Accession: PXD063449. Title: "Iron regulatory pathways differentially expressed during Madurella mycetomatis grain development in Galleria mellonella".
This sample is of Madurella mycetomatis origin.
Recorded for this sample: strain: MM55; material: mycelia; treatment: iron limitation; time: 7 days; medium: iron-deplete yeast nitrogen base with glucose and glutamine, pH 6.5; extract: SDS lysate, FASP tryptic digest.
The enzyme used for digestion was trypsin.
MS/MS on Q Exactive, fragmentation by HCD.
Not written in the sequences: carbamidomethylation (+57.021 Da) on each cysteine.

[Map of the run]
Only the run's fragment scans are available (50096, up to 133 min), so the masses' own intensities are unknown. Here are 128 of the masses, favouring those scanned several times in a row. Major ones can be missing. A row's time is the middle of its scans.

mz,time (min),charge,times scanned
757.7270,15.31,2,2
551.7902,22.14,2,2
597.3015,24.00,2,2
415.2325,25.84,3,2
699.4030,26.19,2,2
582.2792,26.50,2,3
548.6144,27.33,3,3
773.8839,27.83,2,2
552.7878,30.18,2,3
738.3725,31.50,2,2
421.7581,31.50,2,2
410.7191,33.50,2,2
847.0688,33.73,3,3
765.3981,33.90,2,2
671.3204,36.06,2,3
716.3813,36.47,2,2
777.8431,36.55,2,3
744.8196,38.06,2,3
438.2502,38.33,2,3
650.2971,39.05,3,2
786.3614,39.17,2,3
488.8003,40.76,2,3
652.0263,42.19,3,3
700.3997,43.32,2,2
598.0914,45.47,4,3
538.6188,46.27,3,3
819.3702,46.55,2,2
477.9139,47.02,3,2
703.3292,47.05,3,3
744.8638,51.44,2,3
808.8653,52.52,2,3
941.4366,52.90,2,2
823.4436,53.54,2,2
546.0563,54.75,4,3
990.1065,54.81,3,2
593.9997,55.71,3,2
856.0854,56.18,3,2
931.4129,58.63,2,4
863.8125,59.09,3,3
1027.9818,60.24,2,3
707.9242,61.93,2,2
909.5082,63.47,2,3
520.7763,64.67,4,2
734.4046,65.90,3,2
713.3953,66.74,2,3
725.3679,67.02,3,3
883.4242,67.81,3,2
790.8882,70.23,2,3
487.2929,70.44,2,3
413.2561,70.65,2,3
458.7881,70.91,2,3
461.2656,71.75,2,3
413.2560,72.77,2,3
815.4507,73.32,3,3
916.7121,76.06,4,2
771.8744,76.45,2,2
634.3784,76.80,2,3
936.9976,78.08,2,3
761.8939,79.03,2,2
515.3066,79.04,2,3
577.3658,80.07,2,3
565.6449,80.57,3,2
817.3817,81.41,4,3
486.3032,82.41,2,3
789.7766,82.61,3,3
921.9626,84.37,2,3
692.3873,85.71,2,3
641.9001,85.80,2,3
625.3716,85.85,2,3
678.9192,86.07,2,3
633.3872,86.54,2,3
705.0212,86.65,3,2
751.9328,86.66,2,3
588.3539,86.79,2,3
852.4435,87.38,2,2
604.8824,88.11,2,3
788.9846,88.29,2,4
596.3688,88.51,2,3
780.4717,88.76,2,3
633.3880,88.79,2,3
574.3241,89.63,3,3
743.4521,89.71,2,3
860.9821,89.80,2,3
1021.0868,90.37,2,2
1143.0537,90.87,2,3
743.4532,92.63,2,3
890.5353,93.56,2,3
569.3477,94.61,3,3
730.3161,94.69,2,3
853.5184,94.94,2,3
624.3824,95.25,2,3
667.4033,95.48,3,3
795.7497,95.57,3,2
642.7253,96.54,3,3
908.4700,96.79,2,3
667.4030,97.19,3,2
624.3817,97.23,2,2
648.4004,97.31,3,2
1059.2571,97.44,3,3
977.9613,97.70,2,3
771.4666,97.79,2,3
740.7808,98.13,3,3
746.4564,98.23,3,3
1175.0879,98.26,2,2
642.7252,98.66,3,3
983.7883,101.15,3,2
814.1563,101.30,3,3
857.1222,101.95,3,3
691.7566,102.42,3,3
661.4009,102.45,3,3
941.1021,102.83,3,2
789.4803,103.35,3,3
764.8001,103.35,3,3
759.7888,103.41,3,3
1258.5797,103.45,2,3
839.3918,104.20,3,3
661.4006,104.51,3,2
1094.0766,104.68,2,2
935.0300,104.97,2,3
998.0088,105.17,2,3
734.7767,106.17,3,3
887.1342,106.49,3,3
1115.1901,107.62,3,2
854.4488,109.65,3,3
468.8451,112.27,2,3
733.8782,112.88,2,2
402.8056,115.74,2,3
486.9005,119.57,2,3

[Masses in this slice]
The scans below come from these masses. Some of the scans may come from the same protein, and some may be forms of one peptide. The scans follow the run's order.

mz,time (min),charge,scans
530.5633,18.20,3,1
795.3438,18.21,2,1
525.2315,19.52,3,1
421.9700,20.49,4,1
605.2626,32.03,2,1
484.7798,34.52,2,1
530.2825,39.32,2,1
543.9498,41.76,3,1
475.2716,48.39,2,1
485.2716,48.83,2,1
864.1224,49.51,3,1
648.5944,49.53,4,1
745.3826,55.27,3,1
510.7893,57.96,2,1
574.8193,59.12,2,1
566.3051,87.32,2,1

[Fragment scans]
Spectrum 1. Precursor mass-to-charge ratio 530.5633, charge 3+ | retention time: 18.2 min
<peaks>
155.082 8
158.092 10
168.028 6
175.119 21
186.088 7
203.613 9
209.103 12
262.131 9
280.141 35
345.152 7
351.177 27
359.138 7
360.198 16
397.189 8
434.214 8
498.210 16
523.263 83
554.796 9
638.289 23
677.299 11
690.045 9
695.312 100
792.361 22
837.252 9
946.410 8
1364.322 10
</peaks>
Top hit: AAHAM[Oxidation]ENGPGDYNAR
Match probability: 99%
Other contenders: none
Protein: Nitroalkane oxidase (MMYC01_204518, A0A175W5N1)
Annotation: internal GP 155.082, y1-NH3 158.092, y1 175.119, internal NA 186.088, internal AH 209.103, y4^2 262.131, b3 280.141, b4 351.177, y3 360.198, b5-CH4SO 434.214, b5 498.210, y4 523.263, y5 638.289, y6-H2O 677.299, y6 695.312, y7 792.361, y9-NH3 946.410

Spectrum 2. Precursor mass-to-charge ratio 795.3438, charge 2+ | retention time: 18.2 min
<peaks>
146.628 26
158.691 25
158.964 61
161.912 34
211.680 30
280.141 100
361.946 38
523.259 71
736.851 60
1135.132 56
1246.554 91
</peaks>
Top hit: AAHAM[Oxidation]ENGPGDYNAR
Match probability: 60%
Other contenders: none
Protein: Nitroalkane oxidase (MMYC01_204518, A0A175W5N1), if the peptide is right
Annotation: b3 280.141, y4 523.259

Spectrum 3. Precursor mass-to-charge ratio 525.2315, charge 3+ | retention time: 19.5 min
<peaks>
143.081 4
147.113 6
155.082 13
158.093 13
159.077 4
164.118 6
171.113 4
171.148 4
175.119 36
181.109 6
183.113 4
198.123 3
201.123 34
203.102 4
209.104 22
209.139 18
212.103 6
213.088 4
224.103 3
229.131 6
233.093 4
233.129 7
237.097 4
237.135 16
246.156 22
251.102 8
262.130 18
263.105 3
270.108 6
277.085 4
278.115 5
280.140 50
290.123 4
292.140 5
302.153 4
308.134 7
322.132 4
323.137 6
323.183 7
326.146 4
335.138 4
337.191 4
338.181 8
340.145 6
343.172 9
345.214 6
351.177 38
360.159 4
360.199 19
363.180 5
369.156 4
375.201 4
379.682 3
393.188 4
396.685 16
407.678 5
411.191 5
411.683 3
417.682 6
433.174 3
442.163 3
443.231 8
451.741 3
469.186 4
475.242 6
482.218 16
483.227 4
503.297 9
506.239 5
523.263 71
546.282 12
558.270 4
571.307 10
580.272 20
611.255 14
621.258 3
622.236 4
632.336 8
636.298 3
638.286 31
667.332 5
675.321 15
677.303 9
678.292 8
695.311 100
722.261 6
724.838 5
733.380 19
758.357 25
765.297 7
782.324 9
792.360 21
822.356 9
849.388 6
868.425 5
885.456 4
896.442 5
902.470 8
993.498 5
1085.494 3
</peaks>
Relative to scan 1, this peptide measures about 16.00 Da lighter. The peaks in common include that scan's b3, b4, y1, y3, y4, y5, y6 and y7. Shifted by that mass: scan 1's b5 to 482.218.
Top hit: AAHAMENGPGDYNAR
Match probability: 99%
Other contenders: none
Protein: Nitroalkane oxidase (MMYC01_204518, A0A175W5N1)
Annotation: b2 143.081, internal GP 155.082, y1-NH3 158.093, y1 175.119, internal AH-CO 181.109, internal AH 209.104, internal GPG 212.103, y2-NH3 229.131, y2 246.156, internal PGD 270.108, internal YN 278.115, b3 280.140, a4 323.183, internal NGPG 326.146, internal HAM 340.145, y3-NH3 343.172, b4 351.177, y3 360.199, y7^2 396.685, internal PGDY 433.174, internal HAME 469.186, b5 482.218, y4-NH3 506.239, y4 523.263, b6 611.255, y5-NH3 621.258, y5 638.286, y6-H2O 677.303, y6 695.311, b8-NH3 765.297, b8 782.324, y7 792.360, y8 849.388

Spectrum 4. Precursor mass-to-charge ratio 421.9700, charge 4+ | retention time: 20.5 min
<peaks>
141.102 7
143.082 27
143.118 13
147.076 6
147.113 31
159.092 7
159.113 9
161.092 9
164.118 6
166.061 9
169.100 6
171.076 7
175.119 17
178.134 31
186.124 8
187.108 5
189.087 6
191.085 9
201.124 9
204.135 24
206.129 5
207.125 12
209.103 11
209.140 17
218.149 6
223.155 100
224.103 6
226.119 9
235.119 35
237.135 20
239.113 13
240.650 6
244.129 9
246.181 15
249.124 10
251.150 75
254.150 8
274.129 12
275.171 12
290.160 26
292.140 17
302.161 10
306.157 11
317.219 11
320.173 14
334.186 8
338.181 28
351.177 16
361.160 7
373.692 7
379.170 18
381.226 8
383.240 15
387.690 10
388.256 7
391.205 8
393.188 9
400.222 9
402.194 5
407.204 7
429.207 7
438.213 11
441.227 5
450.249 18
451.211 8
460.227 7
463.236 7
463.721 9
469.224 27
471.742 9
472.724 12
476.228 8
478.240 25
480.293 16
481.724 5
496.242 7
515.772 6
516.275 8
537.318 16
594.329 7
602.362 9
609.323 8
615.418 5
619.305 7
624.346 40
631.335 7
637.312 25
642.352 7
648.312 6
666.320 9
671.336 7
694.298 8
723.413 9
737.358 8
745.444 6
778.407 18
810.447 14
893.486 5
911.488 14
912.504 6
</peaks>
Top hit: HISMPAHTSVSGPHVK
Match probability: 99%
Other contenders: none
Protein: Nitroalkane oxidase (MMYC01_204518, A0A175W5N1)
Annotation: y1 147.113, internal SV-CO 159.113, internal TS-CO 161.092, internal TS-H2O 171.076, internal SV 187.108, internal TS 189.087, internal IS 201.124, internal PH-CO 207.125, internal AH 209.103, internal HV-CO 209.140, a2 223.155, internal VSG-H2O 226.119, internal PH 235.119, internal HV 237.135, internal HT 239.113, y4^2 240.650, internal VSG 244.129, y2 246.181, b2 251.150, internal GPH 292.140, internal PAH 306.157, b3-H2O 320.173, internal PHV 334.186, b3 338.181, internal SGPH 379.170, y3 383.240, b7^2 387.690, internal PAHT 407.204, b8-H2O^2 429.207, b8^2 438.213, a4 441.227, b4-H2O 451.211, b4 469.224, b9-H2O^2 472.724, y4 480.293, b9^2 481.724, y10-H2O^2 515.772, y5 537.318, b6-H2O 619.305, y6 624.346, b6 637.312, y7 723.413, y8 810.447, y9-H2O 893.486, y9 911.488

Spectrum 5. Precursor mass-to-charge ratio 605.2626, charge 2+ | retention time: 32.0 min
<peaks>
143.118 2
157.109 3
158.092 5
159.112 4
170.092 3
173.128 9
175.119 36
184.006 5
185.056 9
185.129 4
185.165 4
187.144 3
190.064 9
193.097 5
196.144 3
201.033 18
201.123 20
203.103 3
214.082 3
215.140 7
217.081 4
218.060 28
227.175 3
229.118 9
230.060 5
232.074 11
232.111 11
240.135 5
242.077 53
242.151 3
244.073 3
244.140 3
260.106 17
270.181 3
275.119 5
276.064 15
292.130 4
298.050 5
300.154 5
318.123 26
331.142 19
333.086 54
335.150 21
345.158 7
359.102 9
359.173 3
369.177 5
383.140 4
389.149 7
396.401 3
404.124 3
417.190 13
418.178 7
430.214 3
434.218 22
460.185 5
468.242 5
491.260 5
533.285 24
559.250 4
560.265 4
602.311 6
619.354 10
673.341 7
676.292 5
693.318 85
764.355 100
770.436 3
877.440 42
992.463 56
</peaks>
Top hit: GCDLACVVCR
Match probability: 99%
Other contenders: none
Protein: Nitroalkane oxidase (MMYC01_204518, A0A175W5N1)
Annotation: y1-H2O 157.109, y1-NH3 158.092, y1 175.119, internal LA 185.129, a2 190.064, internal DL-CO 201.123, b2 218.060, internal DL 229.118, internal AC 232.074, internal CV-CO 232.111, internal CV 260.106, internal CD 276.064, internal DLA 300.154, y2-NH3 318.123, internal ACV 331.142, b3 333.086, y2 335.150, internal LAC 345.158, internal CVV 359.173, internal CDL 389.149, y3-NH3 417.190, internal ACVV 430.214, y3 434.218, internal CDLA 460.185, y4 533.285, y5-NH3 676.292, y5 693.318, y6 764.355, y7 877.440, y8 992.463

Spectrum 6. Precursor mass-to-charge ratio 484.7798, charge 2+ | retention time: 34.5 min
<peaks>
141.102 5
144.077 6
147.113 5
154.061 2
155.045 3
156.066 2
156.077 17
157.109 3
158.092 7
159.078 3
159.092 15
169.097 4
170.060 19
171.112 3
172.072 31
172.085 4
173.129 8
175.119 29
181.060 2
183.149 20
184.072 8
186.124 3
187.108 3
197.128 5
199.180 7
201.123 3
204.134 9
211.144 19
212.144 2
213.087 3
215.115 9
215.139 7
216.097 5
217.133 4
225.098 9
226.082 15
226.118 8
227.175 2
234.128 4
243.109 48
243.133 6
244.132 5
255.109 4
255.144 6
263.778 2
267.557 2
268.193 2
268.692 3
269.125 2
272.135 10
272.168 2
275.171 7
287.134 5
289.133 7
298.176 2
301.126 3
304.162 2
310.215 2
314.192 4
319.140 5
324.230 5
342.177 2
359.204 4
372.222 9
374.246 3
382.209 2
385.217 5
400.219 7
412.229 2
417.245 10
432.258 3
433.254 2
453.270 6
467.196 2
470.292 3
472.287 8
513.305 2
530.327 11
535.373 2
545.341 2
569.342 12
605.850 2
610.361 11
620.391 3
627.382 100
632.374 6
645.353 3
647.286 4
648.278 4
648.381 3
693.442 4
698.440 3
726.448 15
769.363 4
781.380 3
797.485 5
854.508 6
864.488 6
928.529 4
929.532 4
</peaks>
Top hit: NGAVPLLER
Match probability: 99%
Other contenders: none
Protein: Nitroalkane oxidase (MMYC01_204518, A0A175W5N1)
Annotation: a2 144.077, b2-H2O 154.061, b2-NH3 155.045, y1-H2O 157.109, y1-NH3 158.092, internal AV 171.112, b2 172.072, y1 175.119, internal PL-CO 183.149, internal VP 197.128, internal LL-CO 199.180, internal PL 211.144, a3 215.115, internal LE-CO 215.139, b3-H2O 225.098, b3-NH3 226.082, internal LL 227.175, b3 243.109, internal LE 243.133, y2-NH3 287.134, y2 304.162, y5^2 314.192, internal PLL 324.230, b4 342.177, y3-NH3 400.219, y3 417.245, internal PLLE 453.270, y4-NH3 513.305, y4 530.327, y5-NH3 610.361, y5 627.382, y6 726.448, y7 797.485, y8 854.508

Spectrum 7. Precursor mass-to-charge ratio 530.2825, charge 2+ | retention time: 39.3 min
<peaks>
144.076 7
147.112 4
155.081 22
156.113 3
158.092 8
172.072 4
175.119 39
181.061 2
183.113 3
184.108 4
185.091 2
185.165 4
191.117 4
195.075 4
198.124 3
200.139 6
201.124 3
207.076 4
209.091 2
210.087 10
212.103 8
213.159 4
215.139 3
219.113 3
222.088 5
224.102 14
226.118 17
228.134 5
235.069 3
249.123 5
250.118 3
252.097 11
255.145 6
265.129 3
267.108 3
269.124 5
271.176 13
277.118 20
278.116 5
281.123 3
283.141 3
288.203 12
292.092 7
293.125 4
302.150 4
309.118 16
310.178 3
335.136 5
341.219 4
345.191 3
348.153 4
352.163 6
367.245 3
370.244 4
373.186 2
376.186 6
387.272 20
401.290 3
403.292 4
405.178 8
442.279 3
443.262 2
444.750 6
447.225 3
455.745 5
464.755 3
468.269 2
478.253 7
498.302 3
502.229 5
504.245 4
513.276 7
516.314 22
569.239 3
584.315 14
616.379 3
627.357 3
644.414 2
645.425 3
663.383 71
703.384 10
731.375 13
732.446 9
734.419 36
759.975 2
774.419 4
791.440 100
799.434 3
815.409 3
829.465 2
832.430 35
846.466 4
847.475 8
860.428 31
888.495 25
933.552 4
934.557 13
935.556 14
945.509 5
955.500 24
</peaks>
Top hit: NGPGAFEVLR
Match probability: 99%
Other contenders: none
Protein: Nitroalkane oxidase (MMYC01_204518, A0A175W5N1)
Annotation: a2 144.076, internal GP 155.081, y1-NH3 158.092, b2 172.072, y1 175.119, internal VL-CO 185.165, internal AF-CO 191.117, internal GPG 212.103, internal VL 213.159, internal AF 219.113, internal PGA 226.118, internal FE-CO 249.123, b3-NH3 252.097, b3 269.124, y2-NH3 271.176, internal FE 277.118, internal GPGA 283.141, y2 288.203, b4-NH3 309.118, internal AFE 348.153, y3-NH3 370.244, internal PGAF 373.186, internal FEV 376.186, y3 387.272, internal GAFE 405.178, y8^2 444.750, internal AFEV 447.225, y4-H2O 498.302, internal PGAFE 502.229, y4 516.314, y5 663.383, y6 734.419, y7-NH3 774.419, y7 791.440, y8 888.495, y9 945.509

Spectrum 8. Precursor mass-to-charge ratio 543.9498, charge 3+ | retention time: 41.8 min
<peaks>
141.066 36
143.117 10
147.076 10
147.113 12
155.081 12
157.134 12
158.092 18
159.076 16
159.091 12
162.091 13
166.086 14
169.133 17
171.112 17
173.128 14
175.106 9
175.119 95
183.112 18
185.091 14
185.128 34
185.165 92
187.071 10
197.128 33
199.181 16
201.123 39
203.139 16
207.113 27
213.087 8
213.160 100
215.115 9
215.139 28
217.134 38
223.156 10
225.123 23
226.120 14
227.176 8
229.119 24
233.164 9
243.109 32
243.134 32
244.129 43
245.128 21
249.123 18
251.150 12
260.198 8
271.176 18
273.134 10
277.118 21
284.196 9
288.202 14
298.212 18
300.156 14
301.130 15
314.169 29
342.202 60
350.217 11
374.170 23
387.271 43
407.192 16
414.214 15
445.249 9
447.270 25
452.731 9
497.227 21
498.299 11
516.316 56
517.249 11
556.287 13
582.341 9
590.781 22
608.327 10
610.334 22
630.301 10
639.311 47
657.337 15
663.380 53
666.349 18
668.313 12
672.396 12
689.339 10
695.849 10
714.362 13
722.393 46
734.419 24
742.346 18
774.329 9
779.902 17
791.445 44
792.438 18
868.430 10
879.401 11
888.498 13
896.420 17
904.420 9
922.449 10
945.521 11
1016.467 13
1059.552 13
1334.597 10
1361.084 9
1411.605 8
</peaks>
Compared with scan 7, this peptide measures about 570.28 Da heavier. Shared peaks include scan 7's y2, y3, y4, y5, y6, y7, y8 and y9. Shifted by that mass: scan 7's b2 to 742.346 (b7 here).
Top hit: ADLDRNGPGAFEVLR
Match probability: 99%
Other contenders: none
Protein: Nitroalkane oxidase (MMYC01_204518, A0A175W5N1)
Annotation: y1-NH3 158.092, a2 159.076, y1 175.119, b2 187.071, internal PGA 226.120, y2-NH3 271.176, y2 288.202, b3 300.156, internal EVL 342.202, y3 387.271, y4-H2O 498.299, y4 516.316, y11^2 608.327, y12-NH3^2 657.337, y5 663.380, b6-NH3 668.313, y13^2 722.393, y6 734.419, b7 742.346, y14^2 779.902, y7 791.445, a9 868.430, b9-NH3 879.401, y8 888.498, b9 896.420, y9 945.521, y10 1059.552

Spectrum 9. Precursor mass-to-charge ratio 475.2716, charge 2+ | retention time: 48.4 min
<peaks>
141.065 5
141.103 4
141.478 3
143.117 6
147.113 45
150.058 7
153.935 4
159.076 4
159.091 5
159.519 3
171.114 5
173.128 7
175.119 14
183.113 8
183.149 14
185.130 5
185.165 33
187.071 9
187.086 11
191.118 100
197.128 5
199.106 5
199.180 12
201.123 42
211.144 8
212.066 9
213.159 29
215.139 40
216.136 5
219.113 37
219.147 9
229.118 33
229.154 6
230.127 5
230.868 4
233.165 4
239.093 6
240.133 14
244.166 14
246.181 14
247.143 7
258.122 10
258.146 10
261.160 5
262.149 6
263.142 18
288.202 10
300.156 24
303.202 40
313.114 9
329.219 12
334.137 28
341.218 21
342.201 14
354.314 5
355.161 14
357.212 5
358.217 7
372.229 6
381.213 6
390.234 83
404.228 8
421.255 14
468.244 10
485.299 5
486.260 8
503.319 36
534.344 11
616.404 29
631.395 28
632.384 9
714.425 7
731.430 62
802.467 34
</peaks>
Top hit: FADLLSGVK
Match probability: 99%
Other contenders: none
Protein: Nitroalkane oxidase (MMYC01_204518, A0A175W5N1)
Annotation: y1 147.113, internal AD-CO 159.076, internal LS-CO 173.128, internal LS-H2O 183.113, internal AD 187.071, a2 191.118, internal LS 201.123, b2 219.113, internal DL 229.118, y2-NH3 229.154, internal LSG-H2O 240.133, y2 246.181, internal LSG 258.146, internal ADL 300.156, y3 303.202, b3 334.137, internal DLL 342.201, y7-H2O^2 357.212, y4 390.234, y5 503.319, y6 616.404, y7 731.430, y8 802.467

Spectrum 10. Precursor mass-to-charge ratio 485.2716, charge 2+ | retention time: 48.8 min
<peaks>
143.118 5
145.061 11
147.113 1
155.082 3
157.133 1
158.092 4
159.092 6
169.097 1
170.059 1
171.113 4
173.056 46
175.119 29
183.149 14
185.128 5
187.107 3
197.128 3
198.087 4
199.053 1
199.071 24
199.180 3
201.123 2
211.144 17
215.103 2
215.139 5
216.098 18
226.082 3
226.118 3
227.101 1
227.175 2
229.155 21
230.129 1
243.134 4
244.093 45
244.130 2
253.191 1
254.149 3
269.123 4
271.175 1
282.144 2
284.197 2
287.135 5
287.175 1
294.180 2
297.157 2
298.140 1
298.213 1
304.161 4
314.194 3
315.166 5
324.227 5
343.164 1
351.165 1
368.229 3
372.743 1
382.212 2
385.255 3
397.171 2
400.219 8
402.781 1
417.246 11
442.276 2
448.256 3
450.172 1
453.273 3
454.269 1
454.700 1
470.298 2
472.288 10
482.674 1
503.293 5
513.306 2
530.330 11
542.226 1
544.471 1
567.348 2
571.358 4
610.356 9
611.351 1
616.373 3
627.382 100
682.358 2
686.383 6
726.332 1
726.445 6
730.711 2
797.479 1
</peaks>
Against scan 6, this peptide measures about 0.98 Da heavier. Shared peaks include scan 6's y1, y2, y3, y4, y5, y5^2 and y6. Shifted by that mass: that scan's b2 to 173.056, b3 to 244.093, b4 to 343.164.
Top hit: N[Deamidated]GAVPLLER
Match probability: 98%
Other contenders: none
Protein: Nitroalkane oxidase (MMYC01_204518, A0A175W5N1)
Annotation: internal AV-CO 143.118, a2 145.061, y1-NH3 158.092, internal AV 171.113, b2 173.056, y1 175.119, internal PL-CO 183.149, internal VP 197.128, internal LL-CO 199.180, internal PL 211.144, internal LE-CO 215.139, a3 216.098, b3-H2O 226.082, internal LL 227.175, internal LE 243.134, b3 244.093, y2-NH3 287.135, y2 304.161, y5^2 314.194, a4 315.166, internal PLL 324.227, b4 343.164, y3-NH3 400.219, y3 417.246, internal PLLE 453.273, y4-NH3 513.306, y4 530.330, y5-NH3 610.356, y5 627.382, y6 726.445

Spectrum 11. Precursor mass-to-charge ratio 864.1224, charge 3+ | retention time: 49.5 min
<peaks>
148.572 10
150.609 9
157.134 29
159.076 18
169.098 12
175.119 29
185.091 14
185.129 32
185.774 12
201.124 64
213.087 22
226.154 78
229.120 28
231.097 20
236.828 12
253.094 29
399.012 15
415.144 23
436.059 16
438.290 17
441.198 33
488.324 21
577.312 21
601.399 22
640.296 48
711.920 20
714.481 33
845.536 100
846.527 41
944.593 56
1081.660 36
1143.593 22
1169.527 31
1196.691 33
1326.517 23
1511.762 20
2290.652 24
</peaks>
Top hit: DITEAPKPDSDPKDHVMIILVTR
Match probability: 90%
Other contenders: none
Protein: Nitroalkane oxidase (MMYC01_204518, A0A175W5N1)
Annotation: internal AP 169.098, y1 175.119, internal PD-CO 185.091, a2 201.124, internal PD 213.087, internal PK 226.154, b2 229.120, internal TE 231.097, internal DH 253.094, internal PDSD 415.144, b4-H2O 441.198, y4 488.324, internal PKDHV 577.312, y5 601.399, internal PKPDSD 640.296, y6 714.481, y7 845.536, y8 944.593, y9 1081.660, b11 1169.527, y10 1196.691

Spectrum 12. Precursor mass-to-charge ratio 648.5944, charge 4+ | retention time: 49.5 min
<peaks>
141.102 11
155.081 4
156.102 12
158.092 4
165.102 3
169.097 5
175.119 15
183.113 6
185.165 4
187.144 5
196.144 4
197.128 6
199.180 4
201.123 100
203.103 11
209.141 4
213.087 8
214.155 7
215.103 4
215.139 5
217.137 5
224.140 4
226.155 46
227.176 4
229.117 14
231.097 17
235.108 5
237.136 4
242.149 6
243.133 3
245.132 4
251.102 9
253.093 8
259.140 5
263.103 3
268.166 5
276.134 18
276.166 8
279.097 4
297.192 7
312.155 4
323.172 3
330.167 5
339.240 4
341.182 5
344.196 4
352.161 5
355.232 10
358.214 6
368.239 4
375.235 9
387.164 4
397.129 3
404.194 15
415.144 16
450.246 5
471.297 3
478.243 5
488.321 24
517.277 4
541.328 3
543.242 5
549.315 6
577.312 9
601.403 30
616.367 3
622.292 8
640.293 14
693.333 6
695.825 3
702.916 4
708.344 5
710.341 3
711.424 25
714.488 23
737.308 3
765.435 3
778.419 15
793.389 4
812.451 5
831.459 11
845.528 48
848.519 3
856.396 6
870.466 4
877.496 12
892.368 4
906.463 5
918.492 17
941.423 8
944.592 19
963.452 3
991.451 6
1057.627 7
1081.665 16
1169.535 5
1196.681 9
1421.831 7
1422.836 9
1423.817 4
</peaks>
Top hit: DITEAPKPDSDPKDHVMIILVTR with an M+1 precursor
Match probability: 99%
Other contenders: none
Protein: Nitroalkane oxidase (MMYC01_204518, A0A175W5N1)
Annotation: internal AP-CO 141.102, y1-NH3 158.092, internal AP 169.097, y1 175.119, internal IT-CO 187.144, internal IT-H2O 197.128, internal II-CO 199.180, a2 201.123, internal TE-CO 203.103, internal HV-CO 209.141, internal PD 213.087, internal IT 215.139, internal MI-CO 217.137, internal PK 226.155, internal II 227.176, b2 229.117, internal TE 231.097, internal HV 237.136, internal MI 245.132, internal DH 253.093, y2-NH3 259.140, y2 276.166, internal APK 297.192, b3-H2O 312.155, b3 330.167, internal KPD 341.182, internal DHV 352.161, y3-NH3 358.214, y3 375.235, internal PDSD 415.144, y4-NH3 471.297, internal PKDH 478.243, y4 488.321, y9^2 541.328, internal PKDHV 577.312, y5 601.403, internal PKPDSD 640.293, y12-NH3^2 702.916, y12^2 711.424, y6 714.488, y14^2 812.451, y7 845.528, y16^2 918.492, y8 944.592, y9 1081.665, b11 1169.535, y10 1196.681, y12 1421.831, y12 isotope 1422.836

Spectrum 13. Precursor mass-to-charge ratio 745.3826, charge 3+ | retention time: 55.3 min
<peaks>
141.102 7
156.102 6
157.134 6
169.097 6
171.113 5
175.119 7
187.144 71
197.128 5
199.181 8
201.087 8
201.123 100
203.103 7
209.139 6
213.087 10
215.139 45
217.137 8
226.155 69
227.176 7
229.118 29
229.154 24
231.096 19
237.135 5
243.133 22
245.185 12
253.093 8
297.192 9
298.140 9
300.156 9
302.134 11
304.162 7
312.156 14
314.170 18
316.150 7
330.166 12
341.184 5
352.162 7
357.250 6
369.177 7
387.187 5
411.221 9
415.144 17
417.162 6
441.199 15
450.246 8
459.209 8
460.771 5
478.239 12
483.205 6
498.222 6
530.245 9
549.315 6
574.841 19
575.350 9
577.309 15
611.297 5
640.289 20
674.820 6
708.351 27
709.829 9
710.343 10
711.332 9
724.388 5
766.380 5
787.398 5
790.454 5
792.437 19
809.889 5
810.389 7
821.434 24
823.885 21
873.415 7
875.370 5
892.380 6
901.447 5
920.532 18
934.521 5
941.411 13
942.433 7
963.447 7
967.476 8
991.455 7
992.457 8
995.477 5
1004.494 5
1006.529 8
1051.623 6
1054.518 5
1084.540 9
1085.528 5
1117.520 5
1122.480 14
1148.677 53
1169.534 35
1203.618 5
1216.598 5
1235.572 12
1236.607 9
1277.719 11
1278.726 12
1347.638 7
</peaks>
Compared with scan 11, this peptide measures about 356.22 Da lighter. The peaks in common include scan 11's b2 and b11. Shifted by that mass: that scan's y5 to 245.185 (y2 here).
Top hit: DITEAPKPDSDPKDHVMIIL
Match probability: 99%
Other contenders: none
Protein: Nitroalkane oxidase (MMYC01_204518, A0A175W5N1)
Annotation: a2 201.123, y2-H2O 227.176, b2 229.118, y2 245.185, internal APK 297.192, internal EAP 298.140, internal TEA 302.134, b3-H2O 312.156, b3 330.166, internal KPD 341.184, internal DHV 352.162, internal PDSD 415.144, b4-H2O 441.199, b4 459.209, internal PKDH 478.239, internal DHVM 483.205, b5 530.245, internal PKDHV 577.309, internal PKPDSD 640.289, internal PKDHVM 708.351, b15^2 823.885, b16^2 873.415, b9 967.476, b18^2 995.477, b10 1054.518, b11 1169.534

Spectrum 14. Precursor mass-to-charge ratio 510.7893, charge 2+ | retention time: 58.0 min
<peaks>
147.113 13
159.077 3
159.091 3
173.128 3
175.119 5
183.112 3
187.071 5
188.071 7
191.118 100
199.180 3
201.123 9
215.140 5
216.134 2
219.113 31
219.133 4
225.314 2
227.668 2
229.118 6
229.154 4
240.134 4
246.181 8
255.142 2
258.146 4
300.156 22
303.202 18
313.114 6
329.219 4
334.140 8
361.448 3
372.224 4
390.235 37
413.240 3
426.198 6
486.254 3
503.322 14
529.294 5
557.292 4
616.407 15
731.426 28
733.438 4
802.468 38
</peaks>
Relative to scan 9, this peptide measures about 71.04 Da heavier. The peaks in common include scan 9's y1, y2, y3, y4, y5, y6, y7 and y8.
Top hit: AFADLLSGVK
Match probability: 99%
Other contenders: none
Protein: Nitroalkane oxidase (MMYC01_204518, A0A175W5N1)
Annotation: y1 147.113, internal AD-CO 159.077, internal LS-CO 173.128, internal LS-H2O 183.112, internal AD 187.071, a2 191.118, internal LS 201.123, b2 219.113, internal DL 229.118, y2-NH3 229.154, internal LSG-H2O 240.134, y2 246.181, internal LSG 258.146, internal ADL 300.156, y3 303.202, internal FAD 334.140, y4-H2O 372.224, y4 390.235, internal ADLL 413.240, y5 503.322, y6 616.407, y7 731.426, y8 802.468

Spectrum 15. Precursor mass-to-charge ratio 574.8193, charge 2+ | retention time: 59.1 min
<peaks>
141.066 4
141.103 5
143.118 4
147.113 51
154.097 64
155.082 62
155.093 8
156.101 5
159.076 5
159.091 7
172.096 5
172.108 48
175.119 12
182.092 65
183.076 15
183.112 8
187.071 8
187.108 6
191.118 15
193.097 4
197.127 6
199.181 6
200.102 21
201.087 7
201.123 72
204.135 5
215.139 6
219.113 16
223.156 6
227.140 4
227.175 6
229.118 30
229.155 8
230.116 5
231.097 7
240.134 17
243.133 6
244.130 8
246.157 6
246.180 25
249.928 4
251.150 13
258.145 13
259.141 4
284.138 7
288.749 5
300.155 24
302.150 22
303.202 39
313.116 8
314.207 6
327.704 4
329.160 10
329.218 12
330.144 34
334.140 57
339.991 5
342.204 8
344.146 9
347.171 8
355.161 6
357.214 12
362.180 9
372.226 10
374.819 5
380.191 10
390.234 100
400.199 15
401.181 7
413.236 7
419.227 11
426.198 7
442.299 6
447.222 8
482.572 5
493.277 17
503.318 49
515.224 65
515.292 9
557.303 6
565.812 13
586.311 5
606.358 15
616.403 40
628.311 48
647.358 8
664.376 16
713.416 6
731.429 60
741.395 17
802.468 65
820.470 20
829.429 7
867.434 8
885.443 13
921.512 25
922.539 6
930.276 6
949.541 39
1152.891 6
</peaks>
Relative to scan 14, this peptide measures about 128.06 Da heavier. The peaks in common include that scan's y1, y2, y3, y4, y5, y6, y7 and y8. Shifted by that mass: scan 14's b2 to 347.171 (b3 here).
Top hit: QAFADLLSGVK
Match probability: 99%
Other contenders: none
Protein: Nitroalkane oxidase (MMYC01_204518, A0A175W5N1)
Annotation: y1 147.113, internal AD-CO 159.076, a2 172.108, b2-H2O 182.092, b2-NH3 183.076, internal LS-H2O 183.112, internal AD 187.071, internal AF-CO 191.118, internal LL-CO 199.181, b2 200.102, internal LS 201.123, internal AF 219.113, internal LL 227.175, internal DL 229.118, y2-NH3 229.155, internal LSG-H2O 240.134, internal SGV 244.130, y2 246.180, internal LSG 258.145, internal ADL 300.155, y3 303.202, internal LLS 314.207, b3-H2O 329.160, b3-NH3 330.144, internal FAD 334.140, internal DLL 342.204, b3 347.171, y7-H2O^2 357.214, y4-H2O 372.226, y4 390.234, b4-H2O 400.199, b4-NH3 401.181, internal ADLL 413.236, internal FADL 447.222, y5 503.318, b5-H2O 515.224, parent-H2O^2 565.812, y6 616.403, b6-H2O 628.311, y7-H2O 713.416, y7 731.429, b7-H2O 741.395, y8 802.468, b9-H2O 885.443, y9 949.541

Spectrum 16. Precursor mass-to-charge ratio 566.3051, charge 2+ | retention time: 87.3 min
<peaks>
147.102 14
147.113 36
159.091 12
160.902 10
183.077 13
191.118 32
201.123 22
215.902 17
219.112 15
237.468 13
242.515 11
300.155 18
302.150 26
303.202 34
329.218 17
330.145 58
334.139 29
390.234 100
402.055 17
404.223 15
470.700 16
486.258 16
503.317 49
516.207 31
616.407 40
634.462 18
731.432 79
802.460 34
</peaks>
Compared with scan 15, this peptide measures about 17.03 Da lighter. The peaks in common include that scan's y1, y3, y4, y5, y6, y7 and y8. Moved by the same mass: that scan's b2 to 183.077, b3 to 330.145.
Top hit: [Gln->pyro-Glu]-QAFADLLSGVK
Match probability: 99%
Other contenders: none
Protein: Nitroalkane oxidase (MMYC01_204518, A0A175W5N1)
Annotation: y1 147.113, b2 183.077, internal AF-CO 191.118, internal LS 201.123, internal AF 219.112, internal ADL 300.155, a3 302.150, y3 303.202, b3 330.145, internal FAD 334.139, y4 390.234, y5 503.317, b5 516.207, y6 616.407, y7 731.432, y8 802.460

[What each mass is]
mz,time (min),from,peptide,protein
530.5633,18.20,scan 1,AAHAM[Oxidation]ENGPGDYNAR,Nitroalkane oxidase (A0A175W5N1)
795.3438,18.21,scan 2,AAHAM[Oxidation]ENGPGDYNAR (uncertain),"Nitroalkane oxidase (A0A175W5N1), if the peptide is right"
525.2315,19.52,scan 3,AAHAMENGPGDYNAR,Nitroalkane oxidase (A0A175W5N1)
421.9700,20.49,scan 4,HISMPAHTSVSGPHVK,Nitroalkane oxidase (A0A175W5N1)
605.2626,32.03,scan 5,GCDLACVVCR,Nitroalkane oxidase (A0A175W5N1)
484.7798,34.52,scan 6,NGAVPLLER,Nitroalkane oxidase (A0A175W5N1)
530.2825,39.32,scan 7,NGPGAFEVLR,Nitroalkane oxidase (A0A175W5N1)
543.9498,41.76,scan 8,ADLDRNGPGAFEVLR,Nitroalkane oxidase (A0A175W5N1)
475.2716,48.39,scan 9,FADLLSGVK,Nitroalkane oxidase (A0A175W5N1)
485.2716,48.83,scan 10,N[Deamidated]GAVPLLER,Nitroalkane oxidase (A0A175W5N1)
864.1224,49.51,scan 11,DITEAPKPDSDPKDHVMIILVTR,Nitroalkane oxidase (A0A175W5N1)
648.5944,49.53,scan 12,DITEAPKPDSDPKDHVMIILVTR with an M+1 precursor,Nitroalkane oxidase (A0A175W5N1)
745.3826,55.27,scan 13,DITEAPKPDSDPKDHVMIIL,Nitroalkane oxidase (A0A175W5N1)
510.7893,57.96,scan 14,AFADLLSGVK,Nitroalkane oxidase (A0A175W5N1)
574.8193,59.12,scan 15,QAFADLLSGVK,Nitroalkane oxidase (A0A175W5N1)
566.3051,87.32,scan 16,[Gln->pyro-Glu]-QAFADLLSGVK,Nitroalkane oxidase (A0A175W5N1)

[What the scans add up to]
- Scans 1, 3, 4, 5, 6, 7, 8, 9, 10, 11, 12, 13, 14, 15 and 16: 11 peptides of Nitroalkane oxidase (MMYC01_204518, A0A175W5N1). These scans cover residues 180-243, 301-320 and 333-347 of its 431 residues. Scan 2 may belong here too.